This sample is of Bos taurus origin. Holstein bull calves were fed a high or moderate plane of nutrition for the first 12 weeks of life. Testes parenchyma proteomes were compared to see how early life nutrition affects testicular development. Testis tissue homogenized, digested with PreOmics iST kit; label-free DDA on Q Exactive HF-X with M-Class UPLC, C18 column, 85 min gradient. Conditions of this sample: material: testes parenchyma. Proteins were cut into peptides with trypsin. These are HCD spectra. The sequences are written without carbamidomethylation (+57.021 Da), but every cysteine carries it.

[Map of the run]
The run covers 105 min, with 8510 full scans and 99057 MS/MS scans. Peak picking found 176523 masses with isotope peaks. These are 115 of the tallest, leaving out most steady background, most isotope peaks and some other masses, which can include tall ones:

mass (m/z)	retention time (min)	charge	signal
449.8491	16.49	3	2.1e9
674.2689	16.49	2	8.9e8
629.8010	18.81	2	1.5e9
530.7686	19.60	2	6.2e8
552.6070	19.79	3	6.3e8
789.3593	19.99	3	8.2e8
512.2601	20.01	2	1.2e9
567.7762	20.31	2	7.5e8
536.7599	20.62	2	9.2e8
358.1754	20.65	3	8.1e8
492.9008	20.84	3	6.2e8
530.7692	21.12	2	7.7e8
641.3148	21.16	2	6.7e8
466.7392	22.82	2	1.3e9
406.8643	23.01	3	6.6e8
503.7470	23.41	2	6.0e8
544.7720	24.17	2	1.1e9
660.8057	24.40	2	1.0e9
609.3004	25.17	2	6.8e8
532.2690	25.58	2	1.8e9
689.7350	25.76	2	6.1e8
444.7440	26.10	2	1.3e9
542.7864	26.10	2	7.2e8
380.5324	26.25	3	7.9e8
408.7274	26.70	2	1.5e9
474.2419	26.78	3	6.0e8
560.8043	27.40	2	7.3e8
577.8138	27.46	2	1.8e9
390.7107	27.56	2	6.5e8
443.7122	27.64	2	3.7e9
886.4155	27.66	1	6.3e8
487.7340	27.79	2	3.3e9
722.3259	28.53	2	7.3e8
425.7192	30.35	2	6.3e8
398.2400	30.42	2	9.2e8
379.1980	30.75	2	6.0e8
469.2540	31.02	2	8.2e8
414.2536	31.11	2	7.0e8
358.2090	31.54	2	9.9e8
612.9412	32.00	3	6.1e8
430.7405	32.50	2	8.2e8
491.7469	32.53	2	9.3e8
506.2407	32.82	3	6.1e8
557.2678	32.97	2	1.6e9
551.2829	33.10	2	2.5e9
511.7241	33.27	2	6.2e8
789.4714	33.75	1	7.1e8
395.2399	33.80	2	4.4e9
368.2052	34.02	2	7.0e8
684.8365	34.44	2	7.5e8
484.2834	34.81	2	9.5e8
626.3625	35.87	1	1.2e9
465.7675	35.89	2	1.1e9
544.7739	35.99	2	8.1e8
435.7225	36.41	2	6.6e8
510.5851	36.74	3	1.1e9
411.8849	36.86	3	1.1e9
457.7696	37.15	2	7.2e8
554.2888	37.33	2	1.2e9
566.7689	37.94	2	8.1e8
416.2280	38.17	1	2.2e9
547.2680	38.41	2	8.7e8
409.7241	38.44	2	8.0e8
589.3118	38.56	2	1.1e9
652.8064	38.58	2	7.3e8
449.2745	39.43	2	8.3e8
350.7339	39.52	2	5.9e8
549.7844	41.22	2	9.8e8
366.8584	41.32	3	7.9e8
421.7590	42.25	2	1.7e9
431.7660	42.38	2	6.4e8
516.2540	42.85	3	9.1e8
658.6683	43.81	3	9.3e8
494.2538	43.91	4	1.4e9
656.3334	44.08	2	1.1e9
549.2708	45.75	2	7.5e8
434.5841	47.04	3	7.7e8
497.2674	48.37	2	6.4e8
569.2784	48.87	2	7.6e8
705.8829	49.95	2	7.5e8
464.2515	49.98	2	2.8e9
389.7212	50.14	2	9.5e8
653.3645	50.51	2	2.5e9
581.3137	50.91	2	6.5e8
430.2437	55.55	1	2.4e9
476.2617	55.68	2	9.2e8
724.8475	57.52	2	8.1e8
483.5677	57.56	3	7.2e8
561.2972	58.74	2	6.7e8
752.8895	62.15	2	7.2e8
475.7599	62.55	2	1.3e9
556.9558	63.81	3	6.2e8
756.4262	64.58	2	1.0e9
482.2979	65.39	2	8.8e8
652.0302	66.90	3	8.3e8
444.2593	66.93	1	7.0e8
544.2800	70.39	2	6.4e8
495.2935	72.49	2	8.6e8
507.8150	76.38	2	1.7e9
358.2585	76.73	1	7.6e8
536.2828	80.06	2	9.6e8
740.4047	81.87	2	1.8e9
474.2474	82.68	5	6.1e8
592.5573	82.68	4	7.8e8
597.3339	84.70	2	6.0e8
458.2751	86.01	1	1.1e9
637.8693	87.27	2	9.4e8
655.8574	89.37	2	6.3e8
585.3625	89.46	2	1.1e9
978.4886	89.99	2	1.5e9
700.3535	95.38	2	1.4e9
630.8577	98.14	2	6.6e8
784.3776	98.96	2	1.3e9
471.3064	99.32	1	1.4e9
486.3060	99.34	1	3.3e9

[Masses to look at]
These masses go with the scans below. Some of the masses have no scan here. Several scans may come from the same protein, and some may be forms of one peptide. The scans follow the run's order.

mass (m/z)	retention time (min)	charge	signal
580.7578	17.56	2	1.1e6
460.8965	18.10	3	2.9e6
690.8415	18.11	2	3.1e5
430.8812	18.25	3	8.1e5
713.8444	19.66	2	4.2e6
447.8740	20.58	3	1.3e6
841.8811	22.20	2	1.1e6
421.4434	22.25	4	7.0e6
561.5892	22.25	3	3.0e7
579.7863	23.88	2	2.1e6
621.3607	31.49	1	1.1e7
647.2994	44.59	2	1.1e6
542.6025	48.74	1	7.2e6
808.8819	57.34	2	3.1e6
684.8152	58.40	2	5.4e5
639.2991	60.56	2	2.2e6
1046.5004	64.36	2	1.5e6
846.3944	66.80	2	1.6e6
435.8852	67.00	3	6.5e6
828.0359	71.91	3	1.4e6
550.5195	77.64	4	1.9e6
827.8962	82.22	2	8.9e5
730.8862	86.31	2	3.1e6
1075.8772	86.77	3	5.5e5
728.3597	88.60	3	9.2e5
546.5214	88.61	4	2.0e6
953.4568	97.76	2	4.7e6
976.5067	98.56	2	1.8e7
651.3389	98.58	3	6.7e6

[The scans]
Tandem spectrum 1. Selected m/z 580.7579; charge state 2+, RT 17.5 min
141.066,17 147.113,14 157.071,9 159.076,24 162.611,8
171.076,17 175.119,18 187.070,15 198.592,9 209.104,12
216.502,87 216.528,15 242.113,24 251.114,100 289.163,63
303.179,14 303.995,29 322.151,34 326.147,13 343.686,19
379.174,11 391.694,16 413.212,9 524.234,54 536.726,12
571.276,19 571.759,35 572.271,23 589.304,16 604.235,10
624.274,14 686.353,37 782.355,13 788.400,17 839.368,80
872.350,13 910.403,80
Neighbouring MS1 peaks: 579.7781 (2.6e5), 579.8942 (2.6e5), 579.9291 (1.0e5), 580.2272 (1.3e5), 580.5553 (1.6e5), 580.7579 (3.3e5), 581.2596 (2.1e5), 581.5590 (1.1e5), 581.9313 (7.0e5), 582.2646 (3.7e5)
Proposed peptide: (+42.01)-AHAGGTGYDNR (confidence 0.99)
Protein: Apoptosis regulator Bcl-2 (BCL2, O02718)
Peak labels:
internal GT-H2O	141.066
internal GT	159.076
y1	175.119
internal HA	209.104
b2	251.114
y2	289.163
b3	322.151
b4	379.174
y10++	524.234
prec-H2O++	571.759
y5	624.274
y8	839.368
b9	872.350
y9	910.403

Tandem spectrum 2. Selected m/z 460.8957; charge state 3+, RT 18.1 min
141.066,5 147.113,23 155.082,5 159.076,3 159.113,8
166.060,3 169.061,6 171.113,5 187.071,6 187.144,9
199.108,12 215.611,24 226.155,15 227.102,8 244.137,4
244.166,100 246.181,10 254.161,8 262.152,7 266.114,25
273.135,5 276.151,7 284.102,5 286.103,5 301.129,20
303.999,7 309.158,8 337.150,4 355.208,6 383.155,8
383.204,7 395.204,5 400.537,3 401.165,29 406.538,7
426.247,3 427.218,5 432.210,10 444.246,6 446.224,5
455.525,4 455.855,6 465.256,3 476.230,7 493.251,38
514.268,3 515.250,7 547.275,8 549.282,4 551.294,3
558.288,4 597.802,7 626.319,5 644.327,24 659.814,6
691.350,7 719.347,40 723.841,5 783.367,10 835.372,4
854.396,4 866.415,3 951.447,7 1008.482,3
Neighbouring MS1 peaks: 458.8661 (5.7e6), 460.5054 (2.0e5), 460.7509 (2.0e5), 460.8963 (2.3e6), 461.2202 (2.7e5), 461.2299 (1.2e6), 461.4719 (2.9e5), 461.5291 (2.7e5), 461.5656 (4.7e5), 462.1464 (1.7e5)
Proposed peptide: EGPARPEPTSDPK (confidence 0.99)
Protein: Protein transport protein sec16 (SEC16A, F1N6K7)
Peak labels:
y1	147.113
internal GP	155.082
a2	159.076
b2-H2O	169.061
internal PT-CO	171.113
b2	187.071
internal PT	199.108
y2-H2O	226.155
internal PE	227.102
y2	244.166
internal RP	254.161
b3-H2O	266.114
b4-H2O	337.150
internal RPE	383.204
internal PTSD	401.165
y4	446.224
b5-H2O	493.251
y5	547.275
y10++	549.282
internal PARPE	551.294
y12++	626.319
y6	644.327
b7-H2O	719.347

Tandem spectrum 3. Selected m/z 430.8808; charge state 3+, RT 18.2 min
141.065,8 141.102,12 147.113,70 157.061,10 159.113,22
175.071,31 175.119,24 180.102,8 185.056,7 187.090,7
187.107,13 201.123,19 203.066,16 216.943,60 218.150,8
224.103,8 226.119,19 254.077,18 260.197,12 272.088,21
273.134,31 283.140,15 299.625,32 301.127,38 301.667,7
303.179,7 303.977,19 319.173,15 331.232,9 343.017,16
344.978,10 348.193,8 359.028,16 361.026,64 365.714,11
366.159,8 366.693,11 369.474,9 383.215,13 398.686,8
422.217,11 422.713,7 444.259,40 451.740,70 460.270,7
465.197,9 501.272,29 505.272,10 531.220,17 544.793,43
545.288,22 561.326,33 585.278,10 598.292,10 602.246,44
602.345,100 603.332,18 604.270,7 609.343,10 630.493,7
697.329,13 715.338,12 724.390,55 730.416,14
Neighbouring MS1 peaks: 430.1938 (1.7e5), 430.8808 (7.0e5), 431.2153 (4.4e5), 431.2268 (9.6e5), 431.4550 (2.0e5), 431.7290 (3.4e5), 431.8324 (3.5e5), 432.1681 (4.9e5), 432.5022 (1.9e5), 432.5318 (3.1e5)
Proposed peptide: DSSVGDKPSVSGR (confidence 0.99)
Protein: Protein transport protein sec16 (SEC16A, F1N6K7)
Peak labels:
a2	175.071
y1	175.119
b2-H2O	185.056
b2	203.066
b3-H2O	272.088
y6++	301.667
y3	319.173
y7++	365.714
y9++	451.740
y10++	501.272
y5	505.272
y11++	544.793
y7	730.416
Another precursor seems to contribute: HYTEAIK (2+, m/z 431.23): y1 147.113, y2 260.197, b2 301.127, y3 331.232, b4 531.220, y5 561.326, b6 715.338, y6 724.390

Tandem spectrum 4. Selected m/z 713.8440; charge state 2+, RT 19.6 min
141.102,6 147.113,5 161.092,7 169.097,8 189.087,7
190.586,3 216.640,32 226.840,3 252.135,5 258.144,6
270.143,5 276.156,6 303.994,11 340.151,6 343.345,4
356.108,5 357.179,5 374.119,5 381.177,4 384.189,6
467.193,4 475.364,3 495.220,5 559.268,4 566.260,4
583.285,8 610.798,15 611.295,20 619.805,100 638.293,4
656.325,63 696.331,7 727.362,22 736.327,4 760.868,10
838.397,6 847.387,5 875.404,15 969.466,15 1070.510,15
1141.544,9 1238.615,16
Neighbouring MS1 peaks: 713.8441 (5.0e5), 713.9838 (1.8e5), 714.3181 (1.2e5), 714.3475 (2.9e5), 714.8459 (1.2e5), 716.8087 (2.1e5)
Proposed peptide: TSPATNQAPGPEEK (confidence 0.99)
Protein: Purkinje cell protein 4-like protein 1 (PCP4L1, A8R4Q8)
Peak labels:
internal PA-CO	141.102
y1	147.113
a2	161.092
internal PA	169.097
b2	189.087
internal PGP	252.135
a3	258.144
internal PAT	270.143
y2	276.156
b4	357.179
internal PGPE	381.177
internal PATN	384.189
y5	559.268
internal PATNQA	583.285
y12-H2O++	610.798
y12-NH3++	611.295
y12++	619.805
y6	656.325
y7	727.362
y8-NH3	838.397
y9	969.466
y10	1070.510
y11	1141.544
y12	1238.615

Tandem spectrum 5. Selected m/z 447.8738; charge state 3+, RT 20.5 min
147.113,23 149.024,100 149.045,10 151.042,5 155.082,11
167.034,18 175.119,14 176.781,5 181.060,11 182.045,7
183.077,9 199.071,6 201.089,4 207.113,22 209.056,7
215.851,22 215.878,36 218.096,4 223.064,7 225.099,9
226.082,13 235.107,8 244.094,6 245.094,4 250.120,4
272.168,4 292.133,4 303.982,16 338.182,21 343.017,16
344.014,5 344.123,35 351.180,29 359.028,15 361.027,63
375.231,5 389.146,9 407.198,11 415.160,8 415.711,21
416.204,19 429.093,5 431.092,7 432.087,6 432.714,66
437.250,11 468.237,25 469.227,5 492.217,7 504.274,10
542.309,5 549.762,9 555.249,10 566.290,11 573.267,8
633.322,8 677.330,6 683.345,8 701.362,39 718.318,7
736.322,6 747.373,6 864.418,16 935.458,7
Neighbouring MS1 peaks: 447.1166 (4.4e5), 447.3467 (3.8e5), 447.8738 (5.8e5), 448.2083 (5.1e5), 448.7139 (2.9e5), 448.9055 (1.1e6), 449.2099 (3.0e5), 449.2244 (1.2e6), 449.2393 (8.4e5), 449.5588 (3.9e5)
Proposed peptide: ENYAYGDRPEK (confidence 0.99)
Protein: Protein transport protein sec16 (SEC16A, F1N6K7)
Peak labels:
y1	147.113
b2-H2O	226.082
b2	244.094
y6++	351.180
b3-H2O	389.146
y7++	432.714
y8++	468.237
internal YGDR	492.217
y9++	549.762
y6-H2O	683.345
y6	701.362
y7	864.418
y8	935.458

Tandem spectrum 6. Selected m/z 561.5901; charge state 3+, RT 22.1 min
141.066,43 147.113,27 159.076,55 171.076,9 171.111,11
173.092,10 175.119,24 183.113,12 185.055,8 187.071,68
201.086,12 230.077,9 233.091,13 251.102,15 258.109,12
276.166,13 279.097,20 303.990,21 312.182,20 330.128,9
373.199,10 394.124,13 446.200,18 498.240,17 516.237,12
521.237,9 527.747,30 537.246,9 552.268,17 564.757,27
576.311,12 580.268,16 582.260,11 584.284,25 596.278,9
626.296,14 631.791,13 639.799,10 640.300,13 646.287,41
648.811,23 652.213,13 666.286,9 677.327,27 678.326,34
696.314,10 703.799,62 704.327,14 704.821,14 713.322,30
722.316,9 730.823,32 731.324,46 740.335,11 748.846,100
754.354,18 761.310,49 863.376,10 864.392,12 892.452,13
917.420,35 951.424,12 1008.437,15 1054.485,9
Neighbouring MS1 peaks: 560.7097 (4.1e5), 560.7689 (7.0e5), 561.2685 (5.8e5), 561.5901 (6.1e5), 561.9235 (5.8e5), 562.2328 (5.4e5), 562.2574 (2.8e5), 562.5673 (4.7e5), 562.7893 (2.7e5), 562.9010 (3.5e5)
Proposed peptide: GEAEELHYQQGEHR (confidence 0.99)
Protein: Reticulocalbin-2 (RCN2, Q0VCQ9)
Peak labels:
a2	159.076
internal EA-CO	173.092
y1	175.119
b2	187.071
internal EA	201.086
b3	258.109
y2	312.182
internal EAE	330.128
y4	498.240
y8++	527.747
y9++	584.284
y5	626.296
y10-H2O++	639.799
y10-NH3++	640.300
y10++	648.811
y11-H2O++	704.327
y11-NH3++	704.821
y11++	713.322
y12-NH3++	740.335
y12++	748.846
y6	754.354
y7	917.420
y8	1054.485

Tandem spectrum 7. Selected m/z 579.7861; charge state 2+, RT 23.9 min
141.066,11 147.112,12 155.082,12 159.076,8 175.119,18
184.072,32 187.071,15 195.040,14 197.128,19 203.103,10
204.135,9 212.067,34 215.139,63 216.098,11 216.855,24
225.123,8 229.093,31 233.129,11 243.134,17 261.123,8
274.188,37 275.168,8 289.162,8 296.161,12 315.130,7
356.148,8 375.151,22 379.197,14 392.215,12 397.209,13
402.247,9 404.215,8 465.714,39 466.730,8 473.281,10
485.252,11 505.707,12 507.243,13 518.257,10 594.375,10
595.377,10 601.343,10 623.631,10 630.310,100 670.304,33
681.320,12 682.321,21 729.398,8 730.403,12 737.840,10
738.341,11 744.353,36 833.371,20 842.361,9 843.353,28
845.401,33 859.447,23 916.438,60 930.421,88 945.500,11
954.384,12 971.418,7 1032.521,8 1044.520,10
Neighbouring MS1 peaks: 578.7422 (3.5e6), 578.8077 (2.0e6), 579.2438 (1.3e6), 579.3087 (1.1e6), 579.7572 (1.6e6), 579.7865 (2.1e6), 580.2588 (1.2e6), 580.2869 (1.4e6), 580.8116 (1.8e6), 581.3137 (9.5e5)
Proposed peptide: EIATNPEEAGK (confidence 0.99)
Protein: Rho GTPase activating protein 25 (ARHGAP25, F6R1C7)
Peak labels:
y1	147.112
y2	204.135
a2	215.139
b2-H2O	225.123
b2	243.134
y3	275.168
b3-H2O	296.161
internal PEE	356.148
b4-H2O	397.209
y4	404.215
y6	630.310
y7	744.353
y8	845.401
y9	916.438
Another precursor seems to contribute: LGQEQQALNR (2+, m/z 578.81): y1 175.119, y2 289.162, y3 402.247, y4 473.281, y5 601.343, y6 729.398

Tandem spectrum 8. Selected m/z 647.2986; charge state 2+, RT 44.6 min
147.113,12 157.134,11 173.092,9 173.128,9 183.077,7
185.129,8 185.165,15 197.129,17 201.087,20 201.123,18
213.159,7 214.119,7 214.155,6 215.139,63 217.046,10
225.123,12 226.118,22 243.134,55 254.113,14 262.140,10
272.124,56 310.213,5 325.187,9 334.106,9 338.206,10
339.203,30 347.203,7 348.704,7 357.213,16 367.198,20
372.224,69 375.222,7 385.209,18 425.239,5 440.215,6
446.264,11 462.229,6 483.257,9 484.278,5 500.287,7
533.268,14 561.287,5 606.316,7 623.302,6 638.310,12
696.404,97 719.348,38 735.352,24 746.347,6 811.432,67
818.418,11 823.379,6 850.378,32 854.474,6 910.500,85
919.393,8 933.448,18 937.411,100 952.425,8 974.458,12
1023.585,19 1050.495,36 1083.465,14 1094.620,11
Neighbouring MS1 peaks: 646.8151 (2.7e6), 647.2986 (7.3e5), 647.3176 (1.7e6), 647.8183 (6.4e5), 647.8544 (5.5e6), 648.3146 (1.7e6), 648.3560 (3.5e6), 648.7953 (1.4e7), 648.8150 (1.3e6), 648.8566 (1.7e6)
Proposed peptide: AAAM(+15.99)DVWADTAR (confidence 0.90)
Protein: Protein transport protein sec16 (SEC16A, F1N6K7)
Peak labels:
b3	214.119
y3	347.203
y4	462.229
y5	533.268
y6	719.348
y7	818.418
y8	933.448
Another precursor seems to contribute: EAAIVDPVQPQK (2+, m/z 647.85): y1 147.113, b2 201.087, b3 272.124, y3 372.224, b4 385.209, b5 484.278, y6 696.404, y7 811.432, y8 910.500, y9 1023.585, y10 1094.620

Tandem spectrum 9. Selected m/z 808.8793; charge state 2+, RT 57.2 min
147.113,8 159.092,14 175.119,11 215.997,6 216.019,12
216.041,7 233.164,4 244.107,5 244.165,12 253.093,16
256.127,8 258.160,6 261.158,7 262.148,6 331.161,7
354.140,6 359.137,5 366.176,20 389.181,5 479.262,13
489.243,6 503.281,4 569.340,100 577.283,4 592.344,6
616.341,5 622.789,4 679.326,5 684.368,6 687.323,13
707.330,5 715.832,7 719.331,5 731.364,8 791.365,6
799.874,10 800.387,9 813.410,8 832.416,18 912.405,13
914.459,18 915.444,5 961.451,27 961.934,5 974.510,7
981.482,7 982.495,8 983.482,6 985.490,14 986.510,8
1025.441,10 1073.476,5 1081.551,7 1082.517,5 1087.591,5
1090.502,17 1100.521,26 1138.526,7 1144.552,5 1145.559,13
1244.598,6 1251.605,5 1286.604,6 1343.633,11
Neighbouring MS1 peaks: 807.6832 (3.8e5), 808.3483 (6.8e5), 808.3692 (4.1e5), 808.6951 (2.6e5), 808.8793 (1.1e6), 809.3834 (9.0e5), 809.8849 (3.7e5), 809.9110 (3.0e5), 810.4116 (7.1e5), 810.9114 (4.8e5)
Proposed peptide: SSVGWDATEDPPISR (confidence 0.99)
Protein: Rho GTPase activating protein 25 (ARHGAP25, F6R1C7)
Peak labels:
Imm-W	159.092
y1	175.119
b3-H2O	256.127
y2	262.148
b4	331.161
internal GWD	359.137
y5	569.340
y6	684.368
prec-H2O++	799.874
y7	813.410
y8	914.459
y9	985.490
y10-H2O	1082.517
y10	1100.521
y11	1286.604
y12	1343.633

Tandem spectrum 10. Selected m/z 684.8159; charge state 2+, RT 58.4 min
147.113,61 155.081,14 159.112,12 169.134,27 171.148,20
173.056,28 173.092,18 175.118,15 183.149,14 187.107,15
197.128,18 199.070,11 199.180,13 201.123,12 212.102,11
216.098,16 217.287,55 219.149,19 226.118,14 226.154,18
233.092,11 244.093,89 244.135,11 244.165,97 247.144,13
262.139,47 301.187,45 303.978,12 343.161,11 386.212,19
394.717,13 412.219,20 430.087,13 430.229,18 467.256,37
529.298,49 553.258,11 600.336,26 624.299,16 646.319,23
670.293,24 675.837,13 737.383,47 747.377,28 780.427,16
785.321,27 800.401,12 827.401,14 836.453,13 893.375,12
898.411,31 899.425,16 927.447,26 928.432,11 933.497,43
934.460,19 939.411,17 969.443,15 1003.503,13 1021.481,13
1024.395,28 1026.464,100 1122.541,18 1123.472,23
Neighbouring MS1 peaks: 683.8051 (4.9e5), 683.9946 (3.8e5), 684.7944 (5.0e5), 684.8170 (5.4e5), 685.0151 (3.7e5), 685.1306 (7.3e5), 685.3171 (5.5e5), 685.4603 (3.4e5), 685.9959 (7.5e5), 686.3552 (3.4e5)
Proposed peptide: DGAVGALDCTFSR (confidence 0.99)
Protein: Protein transport protein sec16 (SEC16A, F1N6K7)
Peak labels:
b2	173.056
y1	175.118
a3	216.098
b3	244.093
b4	343.161
y5	670.293
y6	785.321
y7	898.411
y8	969.443
y9	1026.464

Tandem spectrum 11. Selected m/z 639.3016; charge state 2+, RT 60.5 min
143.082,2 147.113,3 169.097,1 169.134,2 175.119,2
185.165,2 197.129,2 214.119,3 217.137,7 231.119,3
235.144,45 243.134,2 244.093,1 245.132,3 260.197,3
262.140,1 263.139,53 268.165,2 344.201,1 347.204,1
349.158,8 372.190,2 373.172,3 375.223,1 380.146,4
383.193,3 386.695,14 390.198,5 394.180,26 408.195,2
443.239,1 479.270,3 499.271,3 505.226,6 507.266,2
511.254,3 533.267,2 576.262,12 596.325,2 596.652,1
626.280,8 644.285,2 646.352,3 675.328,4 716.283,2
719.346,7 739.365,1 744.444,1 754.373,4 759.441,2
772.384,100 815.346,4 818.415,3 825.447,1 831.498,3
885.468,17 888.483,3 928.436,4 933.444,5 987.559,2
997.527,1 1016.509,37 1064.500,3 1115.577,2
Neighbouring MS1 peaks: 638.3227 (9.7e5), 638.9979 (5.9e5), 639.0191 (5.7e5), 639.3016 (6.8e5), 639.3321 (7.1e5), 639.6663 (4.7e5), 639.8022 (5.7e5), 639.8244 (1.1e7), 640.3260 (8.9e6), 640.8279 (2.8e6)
Compared with scan 8, the neutral mass is about 15.99 Da lighter. Recurring here: that scan's b3, y3, y5, y6, y7 and y8.
Proposed peptide: AAAMDVWADTAR (confidence 0.90)
Protein: Protein transport protein sec16 (SEC16A, F1N6K7)
Peak labels:
b2	143.082
y1	175.119
b3	214.119
y3	347.204
y5	533.267
y6	719.346
y7	818.415
y8	933.444
Another precursor seems to contribute: YVMLPVADQDK (2+, m/z 639.82): y1 147.113, y2 262.140, b2 263.139, y3 390.198, b3 394.180, y4 505.226, b4 507.266, y5 576.262, y6 675.328, y7 772.384, y8 885.468, y9 1016.509, y10 1115.577

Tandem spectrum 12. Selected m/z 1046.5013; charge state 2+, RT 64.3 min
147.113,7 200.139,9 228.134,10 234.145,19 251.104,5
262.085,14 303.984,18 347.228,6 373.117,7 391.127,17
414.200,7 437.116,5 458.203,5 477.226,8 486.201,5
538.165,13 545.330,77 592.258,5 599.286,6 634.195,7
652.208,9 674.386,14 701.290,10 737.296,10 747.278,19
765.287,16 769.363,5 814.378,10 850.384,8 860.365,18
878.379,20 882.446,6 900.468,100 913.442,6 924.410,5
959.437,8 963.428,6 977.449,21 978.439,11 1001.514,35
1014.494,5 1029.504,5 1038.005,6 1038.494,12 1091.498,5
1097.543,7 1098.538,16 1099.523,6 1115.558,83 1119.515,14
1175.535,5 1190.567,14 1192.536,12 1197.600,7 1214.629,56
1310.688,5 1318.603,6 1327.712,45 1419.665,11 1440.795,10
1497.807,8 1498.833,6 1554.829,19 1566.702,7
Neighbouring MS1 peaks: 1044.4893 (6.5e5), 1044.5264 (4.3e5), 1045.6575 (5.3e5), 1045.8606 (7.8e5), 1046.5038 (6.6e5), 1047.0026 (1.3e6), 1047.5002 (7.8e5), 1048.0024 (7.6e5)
Proposed peptide: TCEM(+15.99)GGLLVNTPEEPTLSK (confidence 0.99)
Protein: Epoxide hydrolase 2 (EPHX2, A0ABI0NXD2)
Peak labels:
y1	147.113
internal GGL	228.134
y2	234.145
b2	262.085
y3	347.228
b3-H2O	373.117
b3	391.127
internal CEM(+15.99)	437.116
b4	538.165
y5	545.330
b6-H2O	634.195
b6	652.208
b7-CH4SO	701.290
a7	737.296
b7-H2O	747.278
b7	765.287
b8-CH4SO	814.378
a8	850.384
b8-H2O	860.365
b8	878.379
y8	900.468
b9-CH4SO	913.442
b9-H2O	959.437
b9	977.449
y9	1001.514
b10	1091.498
y10-H2O	1097.543
y10-NH3	1098.538
y10	1115.558
b11	1192.536
y11-NH3	1197.600
y11	1214.629
y12-NH3	1310.688
y12	1327.712
y13	1440.795
y14	1497.807
y15	1554.829

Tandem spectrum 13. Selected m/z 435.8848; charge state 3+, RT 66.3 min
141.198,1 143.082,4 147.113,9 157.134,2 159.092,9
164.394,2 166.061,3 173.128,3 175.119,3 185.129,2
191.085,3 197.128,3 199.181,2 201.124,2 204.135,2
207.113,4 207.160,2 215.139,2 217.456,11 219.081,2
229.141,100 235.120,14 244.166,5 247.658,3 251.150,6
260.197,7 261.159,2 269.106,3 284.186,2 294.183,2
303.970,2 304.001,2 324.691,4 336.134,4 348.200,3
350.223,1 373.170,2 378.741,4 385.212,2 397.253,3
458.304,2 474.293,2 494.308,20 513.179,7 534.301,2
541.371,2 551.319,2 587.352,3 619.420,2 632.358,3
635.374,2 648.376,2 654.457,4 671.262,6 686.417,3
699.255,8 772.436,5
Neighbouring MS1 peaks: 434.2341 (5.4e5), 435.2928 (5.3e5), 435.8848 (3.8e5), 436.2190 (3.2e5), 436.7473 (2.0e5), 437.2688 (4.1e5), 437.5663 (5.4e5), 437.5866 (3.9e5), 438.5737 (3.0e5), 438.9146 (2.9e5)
Proposed peptide: HMEDWIPHLK (confidence 0.99)
Protein: Epoxide hydrolase 2 (EPHX2, A0ABI0NXD2)
Peak labels:
y1	147.113
Imm-W	159.092
y4++	247.658
y2	260.197
b2	269.106
internal IPH	348.200
y3	397.253
y4	494.308
b4	513.179
a5	671.262
b5	699.255

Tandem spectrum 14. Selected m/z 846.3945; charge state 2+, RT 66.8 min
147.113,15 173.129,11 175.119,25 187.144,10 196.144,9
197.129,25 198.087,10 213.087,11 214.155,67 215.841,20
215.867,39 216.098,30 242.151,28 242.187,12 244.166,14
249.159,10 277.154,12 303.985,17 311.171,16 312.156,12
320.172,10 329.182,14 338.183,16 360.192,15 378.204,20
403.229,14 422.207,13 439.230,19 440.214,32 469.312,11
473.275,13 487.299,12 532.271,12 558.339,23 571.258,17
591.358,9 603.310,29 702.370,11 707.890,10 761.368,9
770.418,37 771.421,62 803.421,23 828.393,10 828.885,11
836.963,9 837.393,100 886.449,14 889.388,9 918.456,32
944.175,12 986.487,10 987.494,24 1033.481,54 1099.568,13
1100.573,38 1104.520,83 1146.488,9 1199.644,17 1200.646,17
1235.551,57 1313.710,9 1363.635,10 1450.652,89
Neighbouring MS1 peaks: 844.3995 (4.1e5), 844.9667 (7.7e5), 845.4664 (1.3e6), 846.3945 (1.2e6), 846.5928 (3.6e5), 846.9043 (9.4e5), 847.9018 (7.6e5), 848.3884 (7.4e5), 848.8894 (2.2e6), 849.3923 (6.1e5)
Proposed peptide: QISQMADDTVAELDR (confidence 0.90)
Protein: Ribosome-recycling factor, mitochondrial (MRRF, Q0VCQ4)
Peak labels:
y1	175.119
internal SQ-H2O	198.087
a2	214.155
internal SQ	216.098
b2	242.151
b3-H2O	311.171
b3-NH3	312.156
b3	329.182
y3	403.229
b4-H2O	439.230
b4-NH3	440.214
y4	532.271
b5-NH3	571.258
y5	603.310
y6	702.370
y7	803.421
prec-H2O++	837.393
b8	889.388
y8	918.456
y9	1033.481
y10	1104.520
y11	1235.551
y12	1363.635
y13	1450.652
Another precursor seems to contribute: LYTLVLTDPDAPSRK (2+, m/z 844.97): y1 147.113, b2 277.154, b3 378.204, y4 487.299, y5 558.339, y7 770.418, y9 986.487, y10 1099.568

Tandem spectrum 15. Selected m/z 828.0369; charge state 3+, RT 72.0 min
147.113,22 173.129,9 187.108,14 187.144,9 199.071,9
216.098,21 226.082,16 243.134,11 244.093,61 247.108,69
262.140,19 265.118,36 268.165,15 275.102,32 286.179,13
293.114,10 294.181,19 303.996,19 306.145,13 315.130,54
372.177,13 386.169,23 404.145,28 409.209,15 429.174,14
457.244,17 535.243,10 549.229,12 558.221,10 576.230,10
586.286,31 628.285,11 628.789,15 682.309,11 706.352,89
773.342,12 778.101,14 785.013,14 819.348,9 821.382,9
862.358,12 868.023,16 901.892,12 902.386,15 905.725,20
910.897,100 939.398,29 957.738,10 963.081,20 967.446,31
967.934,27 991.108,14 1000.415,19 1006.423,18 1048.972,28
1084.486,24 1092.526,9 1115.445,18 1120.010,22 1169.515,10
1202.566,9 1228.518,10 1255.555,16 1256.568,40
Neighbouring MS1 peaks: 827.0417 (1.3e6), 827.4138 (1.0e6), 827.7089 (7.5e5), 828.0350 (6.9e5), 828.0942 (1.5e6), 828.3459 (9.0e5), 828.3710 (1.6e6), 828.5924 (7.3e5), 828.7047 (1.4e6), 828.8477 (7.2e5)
Proposed peptide: NEAAYLPSGDHSANSFDPESAFR (confidence 0.90)
Protein: Protein transport protein sec16 (SEC16A, F1N6K7)
Peak labels:
a2	216.098
b2-H2O	226.082
b2	244.093
internal AAY	306.145
b3	315.130
b4	386.169
b5	549.229
y6	706.352
y7	821.382
y16++	862.358
y17-H2O++	901.892
y17-NH3++	902.386
y17++	910.897
y18++	967.446
y19++	1048.972
y20++	1084.486
y21++	1120.010
y10	1169.515

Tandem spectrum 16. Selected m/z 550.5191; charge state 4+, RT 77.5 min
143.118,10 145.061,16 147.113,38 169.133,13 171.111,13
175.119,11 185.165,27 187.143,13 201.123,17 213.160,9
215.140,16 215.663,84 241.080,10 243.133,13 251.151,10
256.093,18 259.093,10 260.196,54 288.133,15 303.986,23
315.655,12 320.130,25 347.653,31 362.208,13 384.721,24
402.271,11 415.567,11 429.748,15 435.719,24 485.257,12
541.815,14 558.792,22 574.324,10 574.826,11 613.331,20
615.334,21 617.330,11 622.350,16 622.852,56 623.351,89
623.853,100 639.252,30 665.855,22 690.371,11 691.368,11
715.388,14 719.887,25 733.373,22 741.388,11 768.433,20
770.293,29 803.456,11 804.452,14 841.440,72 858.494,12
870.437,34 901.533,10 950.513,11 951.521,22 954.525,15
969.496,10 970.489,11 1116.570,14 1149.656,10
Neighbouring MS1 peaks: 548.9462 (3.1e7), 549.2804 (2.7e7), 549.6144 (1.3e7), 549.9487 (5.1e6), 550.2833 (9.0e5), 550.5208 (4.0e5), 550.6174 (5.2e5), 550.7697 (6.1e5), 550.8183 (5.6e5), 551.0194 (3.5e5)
Proposed peptide: PAHEM(+15.99)GMVTIFVHDTDAALK (confidence 0.75) or P(+15.99)AHEMGMVTIFVHDTDAALK (confidence 0.20)
The site of the modification is ambiguous.
Protein: Epoxide hydrolase 2 (EPHX2, A0ABI0NXD2)
Peak labels, assuming the first:
y1	147.113
y2	260.196
b6++	320.130
internal TIF	362.208
y4	402.271
y8++	435.719
y9++	485.257
y10++	558.792
y11++	615.334
b6	639.252
y12++	665.855
y13++	715.388
y7	733.373
b7	770.293
y8	870.437
y9	969.496
y10	1116.570

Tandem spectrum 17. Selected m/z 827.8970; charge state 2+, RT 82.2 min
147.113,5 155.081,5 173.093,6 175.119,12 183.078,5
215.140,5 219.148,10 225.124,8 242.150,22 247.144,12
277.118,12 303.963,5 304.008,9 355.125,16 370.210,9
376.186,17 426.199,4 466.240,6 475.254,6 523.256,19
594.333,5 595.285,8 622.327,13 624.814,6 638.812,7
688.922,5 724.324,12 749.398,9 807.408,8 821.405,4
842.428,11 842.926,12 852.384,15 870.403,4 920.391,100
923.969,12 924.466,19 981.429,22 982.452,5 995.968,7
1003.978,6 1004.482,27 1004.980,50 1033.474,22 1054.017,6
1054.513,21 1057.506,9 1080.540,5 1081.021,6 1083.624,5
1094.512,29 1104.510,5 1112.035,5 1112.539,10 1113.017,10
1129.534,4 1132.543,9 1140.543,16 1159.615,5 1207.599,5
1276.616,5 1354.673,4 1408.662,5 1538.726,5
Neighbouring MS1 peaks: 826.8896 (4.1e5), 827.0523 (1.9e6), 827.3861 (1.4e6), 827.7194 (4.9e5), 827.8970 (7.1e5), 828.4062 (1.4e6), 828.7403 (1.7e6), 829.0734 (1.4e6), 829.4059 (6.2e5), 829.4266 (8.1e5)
Proposed peptide: FVFEVIPASCDQSR (confidence 0.90)
Protein: Rho GTPase activating protein 25 (ARHGAP25, F6R1C7)
Peak labels:
y1	175.119
a2	219.148
b2	247.144
internal VFE	376.186
internal VFEV	475.254
b4	523.256
a5	594.333
b5	622.327
y8	920.391
y9	1033.474
y10	1132.543
y12	1408.662

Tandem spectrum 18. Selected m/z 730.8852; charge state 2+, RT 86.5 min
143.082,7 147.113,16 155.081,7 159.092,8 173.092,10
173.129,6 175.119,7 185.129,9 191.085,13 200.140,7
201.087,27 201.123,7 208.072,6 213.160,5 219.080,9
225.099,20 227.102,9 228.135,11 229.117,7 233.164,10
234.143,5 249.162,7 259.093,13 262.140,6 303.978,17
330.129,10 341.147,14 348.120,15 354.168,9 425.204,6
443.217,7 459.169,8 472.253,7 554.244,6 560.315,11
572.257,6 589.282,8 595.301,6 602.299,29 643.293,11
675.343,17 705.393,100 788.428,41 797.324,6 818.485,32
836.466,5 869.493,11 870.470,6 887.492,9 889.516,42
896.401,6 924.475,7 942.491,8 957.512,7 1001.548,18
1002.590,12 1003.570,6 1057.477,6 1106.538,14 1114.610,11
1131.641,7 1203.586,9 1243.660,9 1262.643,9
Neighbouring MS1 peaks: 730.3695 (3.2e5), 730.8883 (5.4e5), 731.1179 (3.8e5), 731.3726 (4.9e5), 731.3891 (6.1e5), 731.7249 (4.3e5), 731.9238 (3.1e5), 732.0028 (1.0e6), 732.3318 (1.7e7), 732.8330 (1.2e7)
Proposed peptide: AEEELALPGGFLSK (confidence 0.99)
Protein: Epoxide hydrolase 2 (EPHX2, A0ABI0NXD2)
Peak labels:
y1	147.113
a2	173.092
b2	201.087
y2	234.143
b3	330.129
b4	459.169
internal PGGFL	472.253
b5-H2O	554.244
b5	572.257
b6	643.293
y7	705.393
y8	818.485
y9	889.516
y10	1002.590
y11-NH3	1114.610
y11	1131.641
y12-NH3	1243.660
Another precursor seems to contribute: SMELNVLDSLNAR (2+, m/z 731.37): y1 175.119, b2 219.080, b3 348.120, y5 560.315, y6 675.343, y7 788.428, y8 887.492

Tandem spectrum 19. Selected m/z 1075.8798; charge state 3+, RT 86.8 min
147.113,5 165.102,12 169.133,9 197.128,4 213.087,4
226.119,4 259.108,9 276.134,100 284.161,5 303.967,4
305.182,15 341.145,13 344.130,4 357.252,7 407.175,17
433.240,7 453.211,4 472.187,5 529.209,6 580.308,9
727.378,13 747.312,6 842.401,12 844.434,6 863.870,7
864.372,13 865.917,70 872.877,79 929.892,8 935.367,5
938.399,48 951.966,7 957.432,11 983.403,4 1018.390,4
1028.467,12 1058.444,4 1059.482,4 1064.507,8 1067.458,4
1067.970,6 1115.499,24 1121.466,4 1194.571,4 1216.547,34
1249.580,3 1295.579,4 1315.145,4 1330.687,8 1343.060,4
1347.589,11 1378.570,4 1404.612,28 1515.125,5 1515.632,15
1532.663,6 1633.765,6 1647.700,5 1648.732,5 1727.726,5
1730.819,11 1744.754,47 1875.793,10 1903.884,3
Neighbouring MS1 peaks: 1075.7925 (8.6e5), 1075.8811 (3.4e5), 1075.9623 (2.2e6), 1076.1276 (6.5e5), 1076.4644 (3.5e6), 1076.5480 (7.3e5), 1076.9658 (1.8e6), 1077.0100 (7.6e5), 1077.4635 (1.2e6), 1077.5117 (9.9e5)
Proposed peptide: VTGVQLLQTSAPQPISCDPSTMTHGYVPIK (confidence 0.60) or none of these (confidence 0.40)
Protein: Epoxide hydrolase 2 (EPHX2, A0ABI0NXD2), if the peptide is right
Peak labels:
y1	147.113
y3	357.252
y17++	951.966
y19++	1064.507
y23-NH3++	1249.580
y12	1330.687

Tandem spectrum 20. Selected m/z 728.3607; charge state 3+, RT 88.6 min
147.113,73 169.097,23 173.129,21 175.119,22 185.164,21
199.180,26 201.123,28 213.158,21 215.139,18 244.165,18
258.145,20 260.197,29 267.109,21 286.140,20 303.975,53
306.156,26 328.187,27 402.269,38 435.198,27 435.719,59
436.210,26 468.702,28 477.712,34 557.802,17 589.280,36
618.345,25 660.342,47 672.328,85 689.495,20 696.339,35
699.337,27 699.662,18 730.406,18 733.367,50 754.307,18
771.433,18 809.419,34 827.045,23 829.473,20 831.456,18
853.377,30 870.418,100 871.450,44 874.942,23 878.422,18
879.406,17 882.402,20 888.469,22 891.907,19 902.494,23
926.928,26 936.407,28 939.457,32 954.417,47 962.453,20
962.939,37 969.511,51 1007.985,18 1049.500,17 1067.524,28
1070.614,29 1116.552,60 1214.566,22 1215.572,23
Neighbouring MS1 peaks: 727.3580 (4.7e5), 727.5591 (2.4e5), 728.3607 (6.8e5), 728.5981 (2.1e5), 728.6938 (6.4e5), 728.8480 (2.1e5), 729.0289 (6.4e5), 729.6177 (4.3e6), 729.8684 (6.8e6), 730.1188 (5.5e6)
Proposed peptide: PAHEMGMVTIFVHDTDAALK (confidence 0.99)
Protein: Epoxide hydrolase 2 (EPHX2, A0ABI0NXD2)
Peak labels:
y1	147.113
b2	169.097
internal VT-CO	173.129
internal VT	201.123
internal TI	215.139
y2	260.197
internal HE	267.109
b3	306.156
y4	402.269
b4	435.198
y8++	435.719
b9-H2O++	468.702
b9++	477.712
y6	618.345
y18+++	672.328
y7	733.367
b7	754.307
y15++	809.419
b8	853.377
y8	870.418
y16++	874.942
b16-H2O++	882.402
b17++	926.928
b9-H2O	936.407
y17++	939.457
b9	954.417
b18++	962.453
y9	969.511
y18++	1007.985
b10-H2O	1049.500
y10	1116.552
b11	1214.566
b11 13C	1215.572

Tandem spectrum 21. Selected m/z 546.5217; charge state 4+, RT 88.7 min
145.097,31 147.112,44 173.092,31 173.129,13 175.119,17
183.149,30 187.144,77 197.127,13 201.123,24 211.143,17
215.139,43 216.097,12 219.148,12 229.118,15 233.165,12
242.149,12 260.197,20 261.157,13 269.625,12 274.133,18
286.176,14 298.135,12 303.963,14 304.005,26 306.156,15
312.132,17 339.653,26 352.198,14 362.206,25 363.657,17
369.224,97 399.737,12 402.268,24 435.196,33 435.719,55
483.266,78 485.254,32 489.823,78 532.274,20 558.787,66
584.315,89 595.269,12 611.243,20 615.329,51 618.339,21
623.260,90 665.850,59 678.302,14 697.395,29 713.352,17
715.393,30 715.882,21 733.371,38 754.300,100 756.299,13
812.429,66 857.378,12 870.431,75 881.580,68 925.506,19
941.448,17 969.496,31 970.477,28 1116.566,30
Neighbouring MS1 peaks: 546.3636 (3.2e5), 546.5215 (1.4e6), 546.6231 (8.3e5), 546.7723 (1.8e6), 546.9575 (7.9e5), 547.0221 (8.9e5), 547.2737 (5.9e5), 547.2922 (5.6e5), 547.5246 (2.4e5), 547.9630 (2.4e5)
Same neutral mass as scan 20, at another charge and at about the same time. Shared peaks include that scan's y2, y4, y6, y7, y8, y8++, y9 and y10.
Proposed peptide: PAHEMGMVTIFVHDTDAALK (confidence 0.99)
Protein: Epoxide hydrolase 2 (EPHX2, A0ABI0NXD2)
Peak labels:
y1	147.112
y2	260.197
b3	306.156
b6++	312.132
internal TIF	362.206
y4	402.268
b4	435.196
y8++	435.719
y9++	485.254
y10++	558.787
a6	595.269
y11++	615.329
y6	618.339
b6	623.260
y12++	665.850
y13++	715.393
y7	733.371
b7	754.300
y8	870.431
y9	969.496
y10	1116.566

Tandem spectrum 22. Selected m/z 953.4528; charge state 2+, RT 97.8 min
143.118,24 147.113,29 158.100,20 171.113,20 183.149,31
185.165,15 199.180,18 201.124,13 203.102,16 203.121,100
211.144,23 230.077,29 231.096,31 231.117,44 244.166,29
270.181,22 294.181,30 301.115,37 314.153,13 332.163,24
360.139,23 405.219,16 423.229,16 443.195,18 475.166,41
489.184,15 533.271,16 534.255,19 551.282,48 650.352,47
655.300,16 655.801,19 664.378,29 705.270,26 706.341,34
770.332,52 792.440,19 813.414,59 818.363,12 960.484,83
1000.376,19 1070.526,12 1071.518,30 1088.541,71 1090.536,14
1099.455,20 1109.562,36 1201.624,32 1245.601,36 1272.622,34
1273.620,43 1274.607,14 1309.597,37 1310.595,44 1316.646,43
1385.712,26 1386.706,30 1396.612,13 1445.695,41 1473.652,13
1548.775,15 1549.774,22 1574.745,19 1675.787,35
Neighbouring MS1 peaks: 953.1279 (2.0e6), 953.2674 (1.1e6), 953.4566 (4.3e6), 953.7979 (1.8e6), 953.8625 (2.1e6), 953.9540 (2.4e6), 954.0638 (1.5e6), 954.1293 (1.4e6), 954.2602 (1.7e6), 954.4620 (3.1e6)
Proposed peptide: MVTEEDIQFYVQEFK (confidence 0.99)
Protein: Epoxide hydrolase 2 (EPHX2, A0ABI0NXD2)
Peak labels:
y1	147.113
internal VT	201.124
internal TE-CO	203.102
a2	203.121
internal TE	231.096
b2	231.117
y2	294.181
b3-H2O	314.153
b3	332.163
internal TEE	360.139
b4-H2O	443.195
internal TEED	475.166
y4-H2O	533.271
y4-NH3	534.255
y4	551.282
y5	650.352
b6	705.270
y6	813.414
b7	818.363
y7	960.484
y8-H2O	1070.526
y8-NH3	1071.518
y8	1088.541
y9	1201.624
y10	1316.646
y11	1445.695
y12	1574.745
y13	1675.787
Another precursor seems to contribute: HGGLSLVQTTDYIYPIVDDPYM(+15.99)MGR (3+, m/z 953.13): b7 664.378, y6 770.332, b8 792.440, y9 1099.455, b11 1109.562, b12 1272.622, y11 1309.597, b13 1385.712, b14 1548.775

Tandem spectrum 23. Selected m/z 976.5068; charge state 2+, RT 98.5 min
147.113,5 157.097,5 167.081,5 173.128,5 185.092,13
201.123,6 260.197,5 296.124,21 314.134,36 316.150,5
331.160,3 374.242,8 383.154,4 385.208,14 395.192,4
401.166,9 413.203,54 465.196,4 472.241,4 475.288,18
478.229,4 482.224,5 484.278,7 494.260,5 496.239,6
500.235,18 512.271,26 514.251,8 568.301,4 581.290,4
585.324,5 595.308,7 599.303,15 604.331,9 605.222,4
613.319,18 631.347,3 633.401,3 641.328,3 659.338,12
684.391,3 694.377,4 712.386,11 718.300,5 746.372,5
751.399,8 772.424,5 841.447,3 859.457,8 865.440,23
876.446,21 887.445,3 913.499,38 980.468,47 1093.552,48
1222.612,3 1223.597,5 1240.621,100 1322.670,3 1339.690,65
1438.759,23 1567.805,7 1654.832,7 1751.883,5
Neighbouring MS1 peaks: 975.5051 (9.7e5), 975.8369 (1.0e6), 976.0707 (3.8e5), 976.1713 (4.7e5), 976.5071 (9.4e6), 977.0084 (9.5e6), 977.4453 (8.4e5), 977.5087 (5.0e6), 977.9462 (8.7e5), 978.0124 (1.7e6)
Proposed peptide: ISPSEVVFLDNFETNLK (confidence 0.99)
Protein: Epoxide hydrolase 2 (EPHX2, A0ABI0NXD2)
Peak labels:
y1	147.113
internal SP-CO	157.097
internal SP-H2O	167.081
a2	173.128
internal SP	185.092
b2	201.123
y2	260.197
internal PSE-H2O	296.124
internal PSE	314.134
internal SEV	316.150
y3	374.242
b4	385.208
internal SPSE	401.166
internal PSEV	413.203
y4	475.288
y8-NH3++	482.224
b5-H2O	496.239
internal PSEVV	512.271
b5	514.251
a6	585.324
b6-H2O	595.308
y5	604.331
b6	613.319
internal PSEVVF	659.338
a7	684.391
b7-H2O	694.377
b7	712.386
y6	751.399
b8-H2O	841.447
b8	859.457
y7	865.440
y15++	876.446
y8	980.468
y9	1093.552
y10-H2O	1222.612
y10-NH3	1223.597
y10	1240.621
y11-NH3	1322.670
y11	1339.690
y12	1438.759
y13	1567.805
y14	1654.832
y15	1751.883

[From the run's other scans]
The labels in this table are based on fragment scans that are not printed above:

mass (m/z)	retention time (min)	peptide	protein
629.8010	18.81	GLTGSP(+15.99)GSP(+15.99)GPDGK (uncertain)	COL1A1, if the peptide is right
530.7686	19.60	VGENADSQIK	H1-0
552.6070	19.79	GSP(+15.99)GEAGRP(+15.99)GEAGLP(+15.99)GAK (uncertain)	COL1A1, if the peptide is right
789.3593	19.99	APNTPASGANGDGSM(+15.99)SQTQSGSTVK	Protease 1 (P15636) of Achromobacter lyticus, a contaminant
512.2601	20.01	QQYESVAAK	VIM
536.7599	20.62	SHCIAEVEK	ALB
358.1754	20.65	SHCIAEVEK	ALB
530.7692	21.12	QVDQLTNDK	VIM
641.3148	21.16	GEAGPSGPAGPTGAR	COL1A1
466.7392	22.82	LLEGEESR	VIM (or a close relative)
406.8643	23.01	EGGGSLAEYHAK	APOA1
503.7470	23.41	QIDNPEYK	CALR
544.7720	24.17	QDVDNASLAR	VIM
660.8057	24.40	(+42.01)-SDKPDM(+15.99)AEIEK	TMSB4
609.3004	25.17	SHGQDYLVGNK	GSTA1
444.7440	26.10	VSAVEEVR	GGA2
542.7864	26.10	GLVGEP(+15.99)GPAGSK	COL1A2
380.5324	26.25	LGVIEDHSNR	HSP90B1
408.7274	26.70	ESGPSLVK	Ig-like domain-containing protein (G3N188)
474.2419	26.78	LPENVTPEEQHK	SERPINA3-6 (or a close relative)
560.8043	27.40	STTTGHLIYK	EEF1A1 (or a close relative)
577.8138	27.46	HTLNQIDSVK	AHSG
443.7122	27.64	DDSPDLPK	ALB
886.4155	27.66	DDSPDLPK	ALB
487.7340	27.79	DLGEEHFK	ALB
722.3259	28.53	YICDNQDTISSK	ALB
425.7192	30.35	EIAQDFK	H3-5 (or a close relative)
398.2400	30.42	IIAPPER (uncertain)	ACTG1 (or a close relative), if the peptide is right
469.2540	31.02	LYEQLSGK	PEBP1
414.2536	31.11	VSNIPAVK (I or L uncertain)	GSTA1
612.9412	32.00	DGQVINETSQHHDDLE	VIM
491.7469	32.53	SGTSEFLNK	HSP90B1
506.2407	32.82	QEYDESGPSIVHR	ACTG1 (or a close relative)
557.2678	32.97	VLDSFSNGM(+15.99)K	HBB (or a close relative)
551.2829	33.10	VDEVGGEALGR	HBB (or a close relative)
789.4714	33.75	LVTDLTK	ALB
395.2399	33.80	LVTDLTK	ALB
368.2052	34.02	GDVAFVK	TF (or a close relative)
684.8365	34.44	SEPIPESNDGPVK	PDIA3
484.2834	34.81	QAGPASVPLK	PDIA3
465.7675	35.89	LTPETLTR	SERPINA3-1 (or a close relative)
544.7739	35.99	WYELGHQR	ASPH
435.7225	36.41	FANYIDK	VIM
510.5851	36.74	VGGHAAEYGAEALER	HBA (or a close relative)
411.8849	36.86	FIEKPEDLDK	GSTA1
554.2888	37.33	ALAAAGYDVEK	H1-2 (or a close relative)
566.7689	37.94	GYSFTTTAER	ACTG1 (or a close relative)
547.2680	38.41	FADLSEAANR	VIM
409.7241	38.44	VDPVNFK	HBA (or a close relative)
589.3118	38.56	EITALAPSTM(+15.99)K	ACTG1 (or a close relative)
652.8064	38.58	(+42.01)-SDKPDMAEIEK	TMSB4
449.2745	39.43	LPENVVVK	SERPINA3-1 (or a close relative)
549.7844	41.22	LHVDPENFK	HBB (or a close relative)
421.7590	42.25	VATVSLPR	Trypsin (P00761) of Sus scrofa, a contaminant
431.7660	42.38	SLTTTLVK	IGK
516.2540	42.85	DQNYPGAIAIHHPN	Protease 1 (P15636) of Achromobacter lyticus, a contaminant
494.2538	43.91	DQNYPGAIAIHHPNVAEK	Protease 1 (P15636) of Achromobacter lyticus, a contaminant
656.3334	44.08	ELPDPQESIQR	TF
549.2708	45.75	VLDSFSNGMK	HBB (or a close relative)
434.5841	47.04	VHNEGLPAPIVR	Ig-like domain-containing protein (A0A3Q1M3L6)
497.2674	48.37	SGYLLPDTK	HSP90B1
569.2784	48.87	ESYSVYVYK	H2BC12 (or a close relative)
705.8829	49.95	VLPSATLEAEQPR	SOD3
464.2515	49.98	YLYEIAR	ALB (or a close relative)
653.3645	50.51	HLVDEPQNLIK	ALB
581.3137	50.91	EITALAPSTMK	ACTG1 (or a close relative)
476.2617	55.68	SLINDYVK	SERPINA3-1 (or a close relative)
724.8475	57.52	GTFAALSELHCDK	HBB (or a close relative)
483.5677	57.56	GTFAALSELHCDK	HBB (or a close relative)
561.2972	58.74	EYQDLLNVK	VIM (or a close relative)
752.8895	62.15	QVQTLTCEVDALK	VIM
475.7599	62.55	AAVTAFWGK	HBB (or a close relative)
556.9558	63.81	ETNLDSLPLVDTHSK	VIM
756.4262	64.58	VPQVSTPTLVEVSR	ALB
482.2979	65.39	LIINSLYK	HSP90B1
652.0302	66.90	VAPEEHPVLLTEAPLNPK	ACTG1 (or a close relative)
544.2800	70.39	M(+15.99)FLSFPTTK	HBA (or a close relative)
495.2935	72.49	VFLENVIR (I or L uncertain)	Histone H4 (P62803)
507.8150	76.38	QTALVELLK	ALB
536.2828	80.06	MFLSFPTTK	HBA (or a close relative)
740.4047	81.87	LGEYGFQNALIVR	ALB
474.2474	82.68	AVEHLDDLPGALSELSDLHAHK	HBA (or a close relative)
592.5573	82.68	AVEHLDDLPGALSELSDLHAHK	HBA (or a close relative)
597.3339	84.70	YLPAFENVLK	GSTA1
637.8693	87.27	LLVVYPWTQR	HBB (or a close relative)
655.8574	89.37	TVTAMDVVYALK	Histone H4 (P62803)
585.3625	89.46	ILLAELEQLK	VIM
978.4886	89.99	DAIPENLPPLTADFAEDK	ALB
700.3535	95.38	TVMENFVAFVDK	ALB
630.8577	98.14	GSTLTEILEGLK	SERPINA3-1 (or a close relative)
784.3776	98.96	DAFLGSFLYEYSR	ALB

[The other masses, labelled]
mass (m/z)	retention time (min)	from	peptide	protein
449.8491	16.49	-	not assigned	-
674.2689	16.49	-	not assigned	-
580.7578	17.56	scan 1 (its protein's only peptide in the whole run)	(+42.01)-AHAGGTGYDNR	BCL2 (rests on one peptide)
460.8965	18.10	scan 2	EGPARPEPTSDPK	SEC16A
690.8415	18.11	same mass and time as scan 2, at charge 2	EGPARPEPTSDPK	SEC16A
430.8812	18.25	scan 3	DSSVGDKPSVSGR	SEC16A
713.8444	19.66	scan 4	TSPATNQAPGPEEK	PCP4L1
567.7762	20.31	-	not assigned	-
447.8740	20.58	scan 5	ENYAYGDRPEK	SEC16A
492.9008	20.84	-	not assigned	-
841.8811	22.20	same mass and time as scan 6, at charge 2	GEAEELHYQQGEHR	RCN2
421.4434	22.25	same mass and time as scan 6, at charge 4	GEAEELHYQQGEHR	RCN2
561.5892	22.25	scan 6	GEAEELHYQQGEHR	RCN2
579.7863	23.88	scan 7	EIATNPEEAGK	ARHGAP25
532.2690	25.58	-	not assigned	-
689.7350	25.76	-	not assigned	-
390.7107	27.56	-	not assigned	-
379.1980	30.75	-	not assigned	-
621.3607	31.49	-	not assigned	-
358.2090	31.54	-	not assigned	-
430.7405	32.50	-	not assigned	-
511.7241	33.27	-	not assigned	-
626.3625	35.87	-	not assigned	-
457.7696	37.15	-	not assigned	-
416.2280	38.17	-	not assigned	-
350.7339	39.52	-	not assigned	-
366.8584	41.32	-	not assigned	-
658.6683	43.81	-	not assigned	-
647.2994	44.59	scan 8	AAAM(+15.99)DVWADTAR	SEC16A
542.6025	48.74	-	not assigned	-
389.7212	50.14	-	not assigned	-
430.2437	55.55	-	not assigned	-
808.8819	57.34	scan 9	SSVGWDATEDPPISR	ARHGAP25
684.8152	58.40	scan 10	DGAVGALDCTFSR	SEC16A
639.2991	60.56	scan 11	AAAMDVWADTAR	SEC16A
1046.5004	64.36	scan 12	TCEM(+15.99)GGLLVNTPEEPTLSK	EPHX2
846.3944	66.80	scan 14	QISQMADDTVAELDR	MRRF
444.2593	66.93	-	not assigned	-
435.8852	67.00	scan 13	HMEDWIPHLK	EPHX2
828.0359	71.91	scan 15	NEAAYLPSGDHSANSFDPESAFR	SEC16A
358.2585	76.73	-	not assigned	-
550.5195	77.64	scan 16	PAHEM(+15.99)GMVTIFVHDTDAALK (site uncertain)	EPHX2
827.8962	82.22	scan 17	FVFEVIPASCDQSR	ARHGAP25
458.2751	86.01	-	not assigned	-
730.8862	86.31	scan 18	AEEELALPGGFLSK	EPHX2
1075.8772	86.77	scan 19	VTGVQLLQTSAPQPISCDPSTMTHGYVPIK (uncertain)	EPHX2, if the peptide is right
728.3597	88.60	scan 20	PAHEMGMVTIFVHDTDAALK	EPHX2
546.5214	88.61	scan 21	PAHEMGMVTIFVHDTDAALK	EPHX2
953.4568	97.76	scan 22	MVTEEDIQFYVQEFK	EPHX2
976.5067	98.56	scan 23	ISPSEVVFLDNFETNLK	EPHX2
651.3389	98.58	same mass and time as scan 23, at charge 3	ISPSEVVFLDNFETNLK	EPHX2
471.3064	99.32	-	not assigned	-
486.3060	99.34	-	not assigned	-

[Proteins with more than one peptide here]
- Scans 2, 3, 5, 8, 10, 11 and 15: 6 peptides of Protein transport protein sec16 (SEC16A, F1N6K7). These scans cover residues 280-302, 436-447, 857-869, 982-994, 1283-1293 and 2222-2234 of its 2328 residues.
- Scans 7, 9 and 17: 3 peptides of Rho GTPase activating protein 25 (ARHGAP25, F6R1C7). These scans cover residues 99-123 and 405-419 of its 666 residues.
- Scans 12, 13, 16, 18, 20, 21, 22 and 23: 6 peptides of Epoxide hydrolase 2 (EPHX2, A0ABI0NXD2). These scans cover residues 26-39, 175-211, 422-455 and 506-515 of its 555 residues. Scan 19 may belong here too.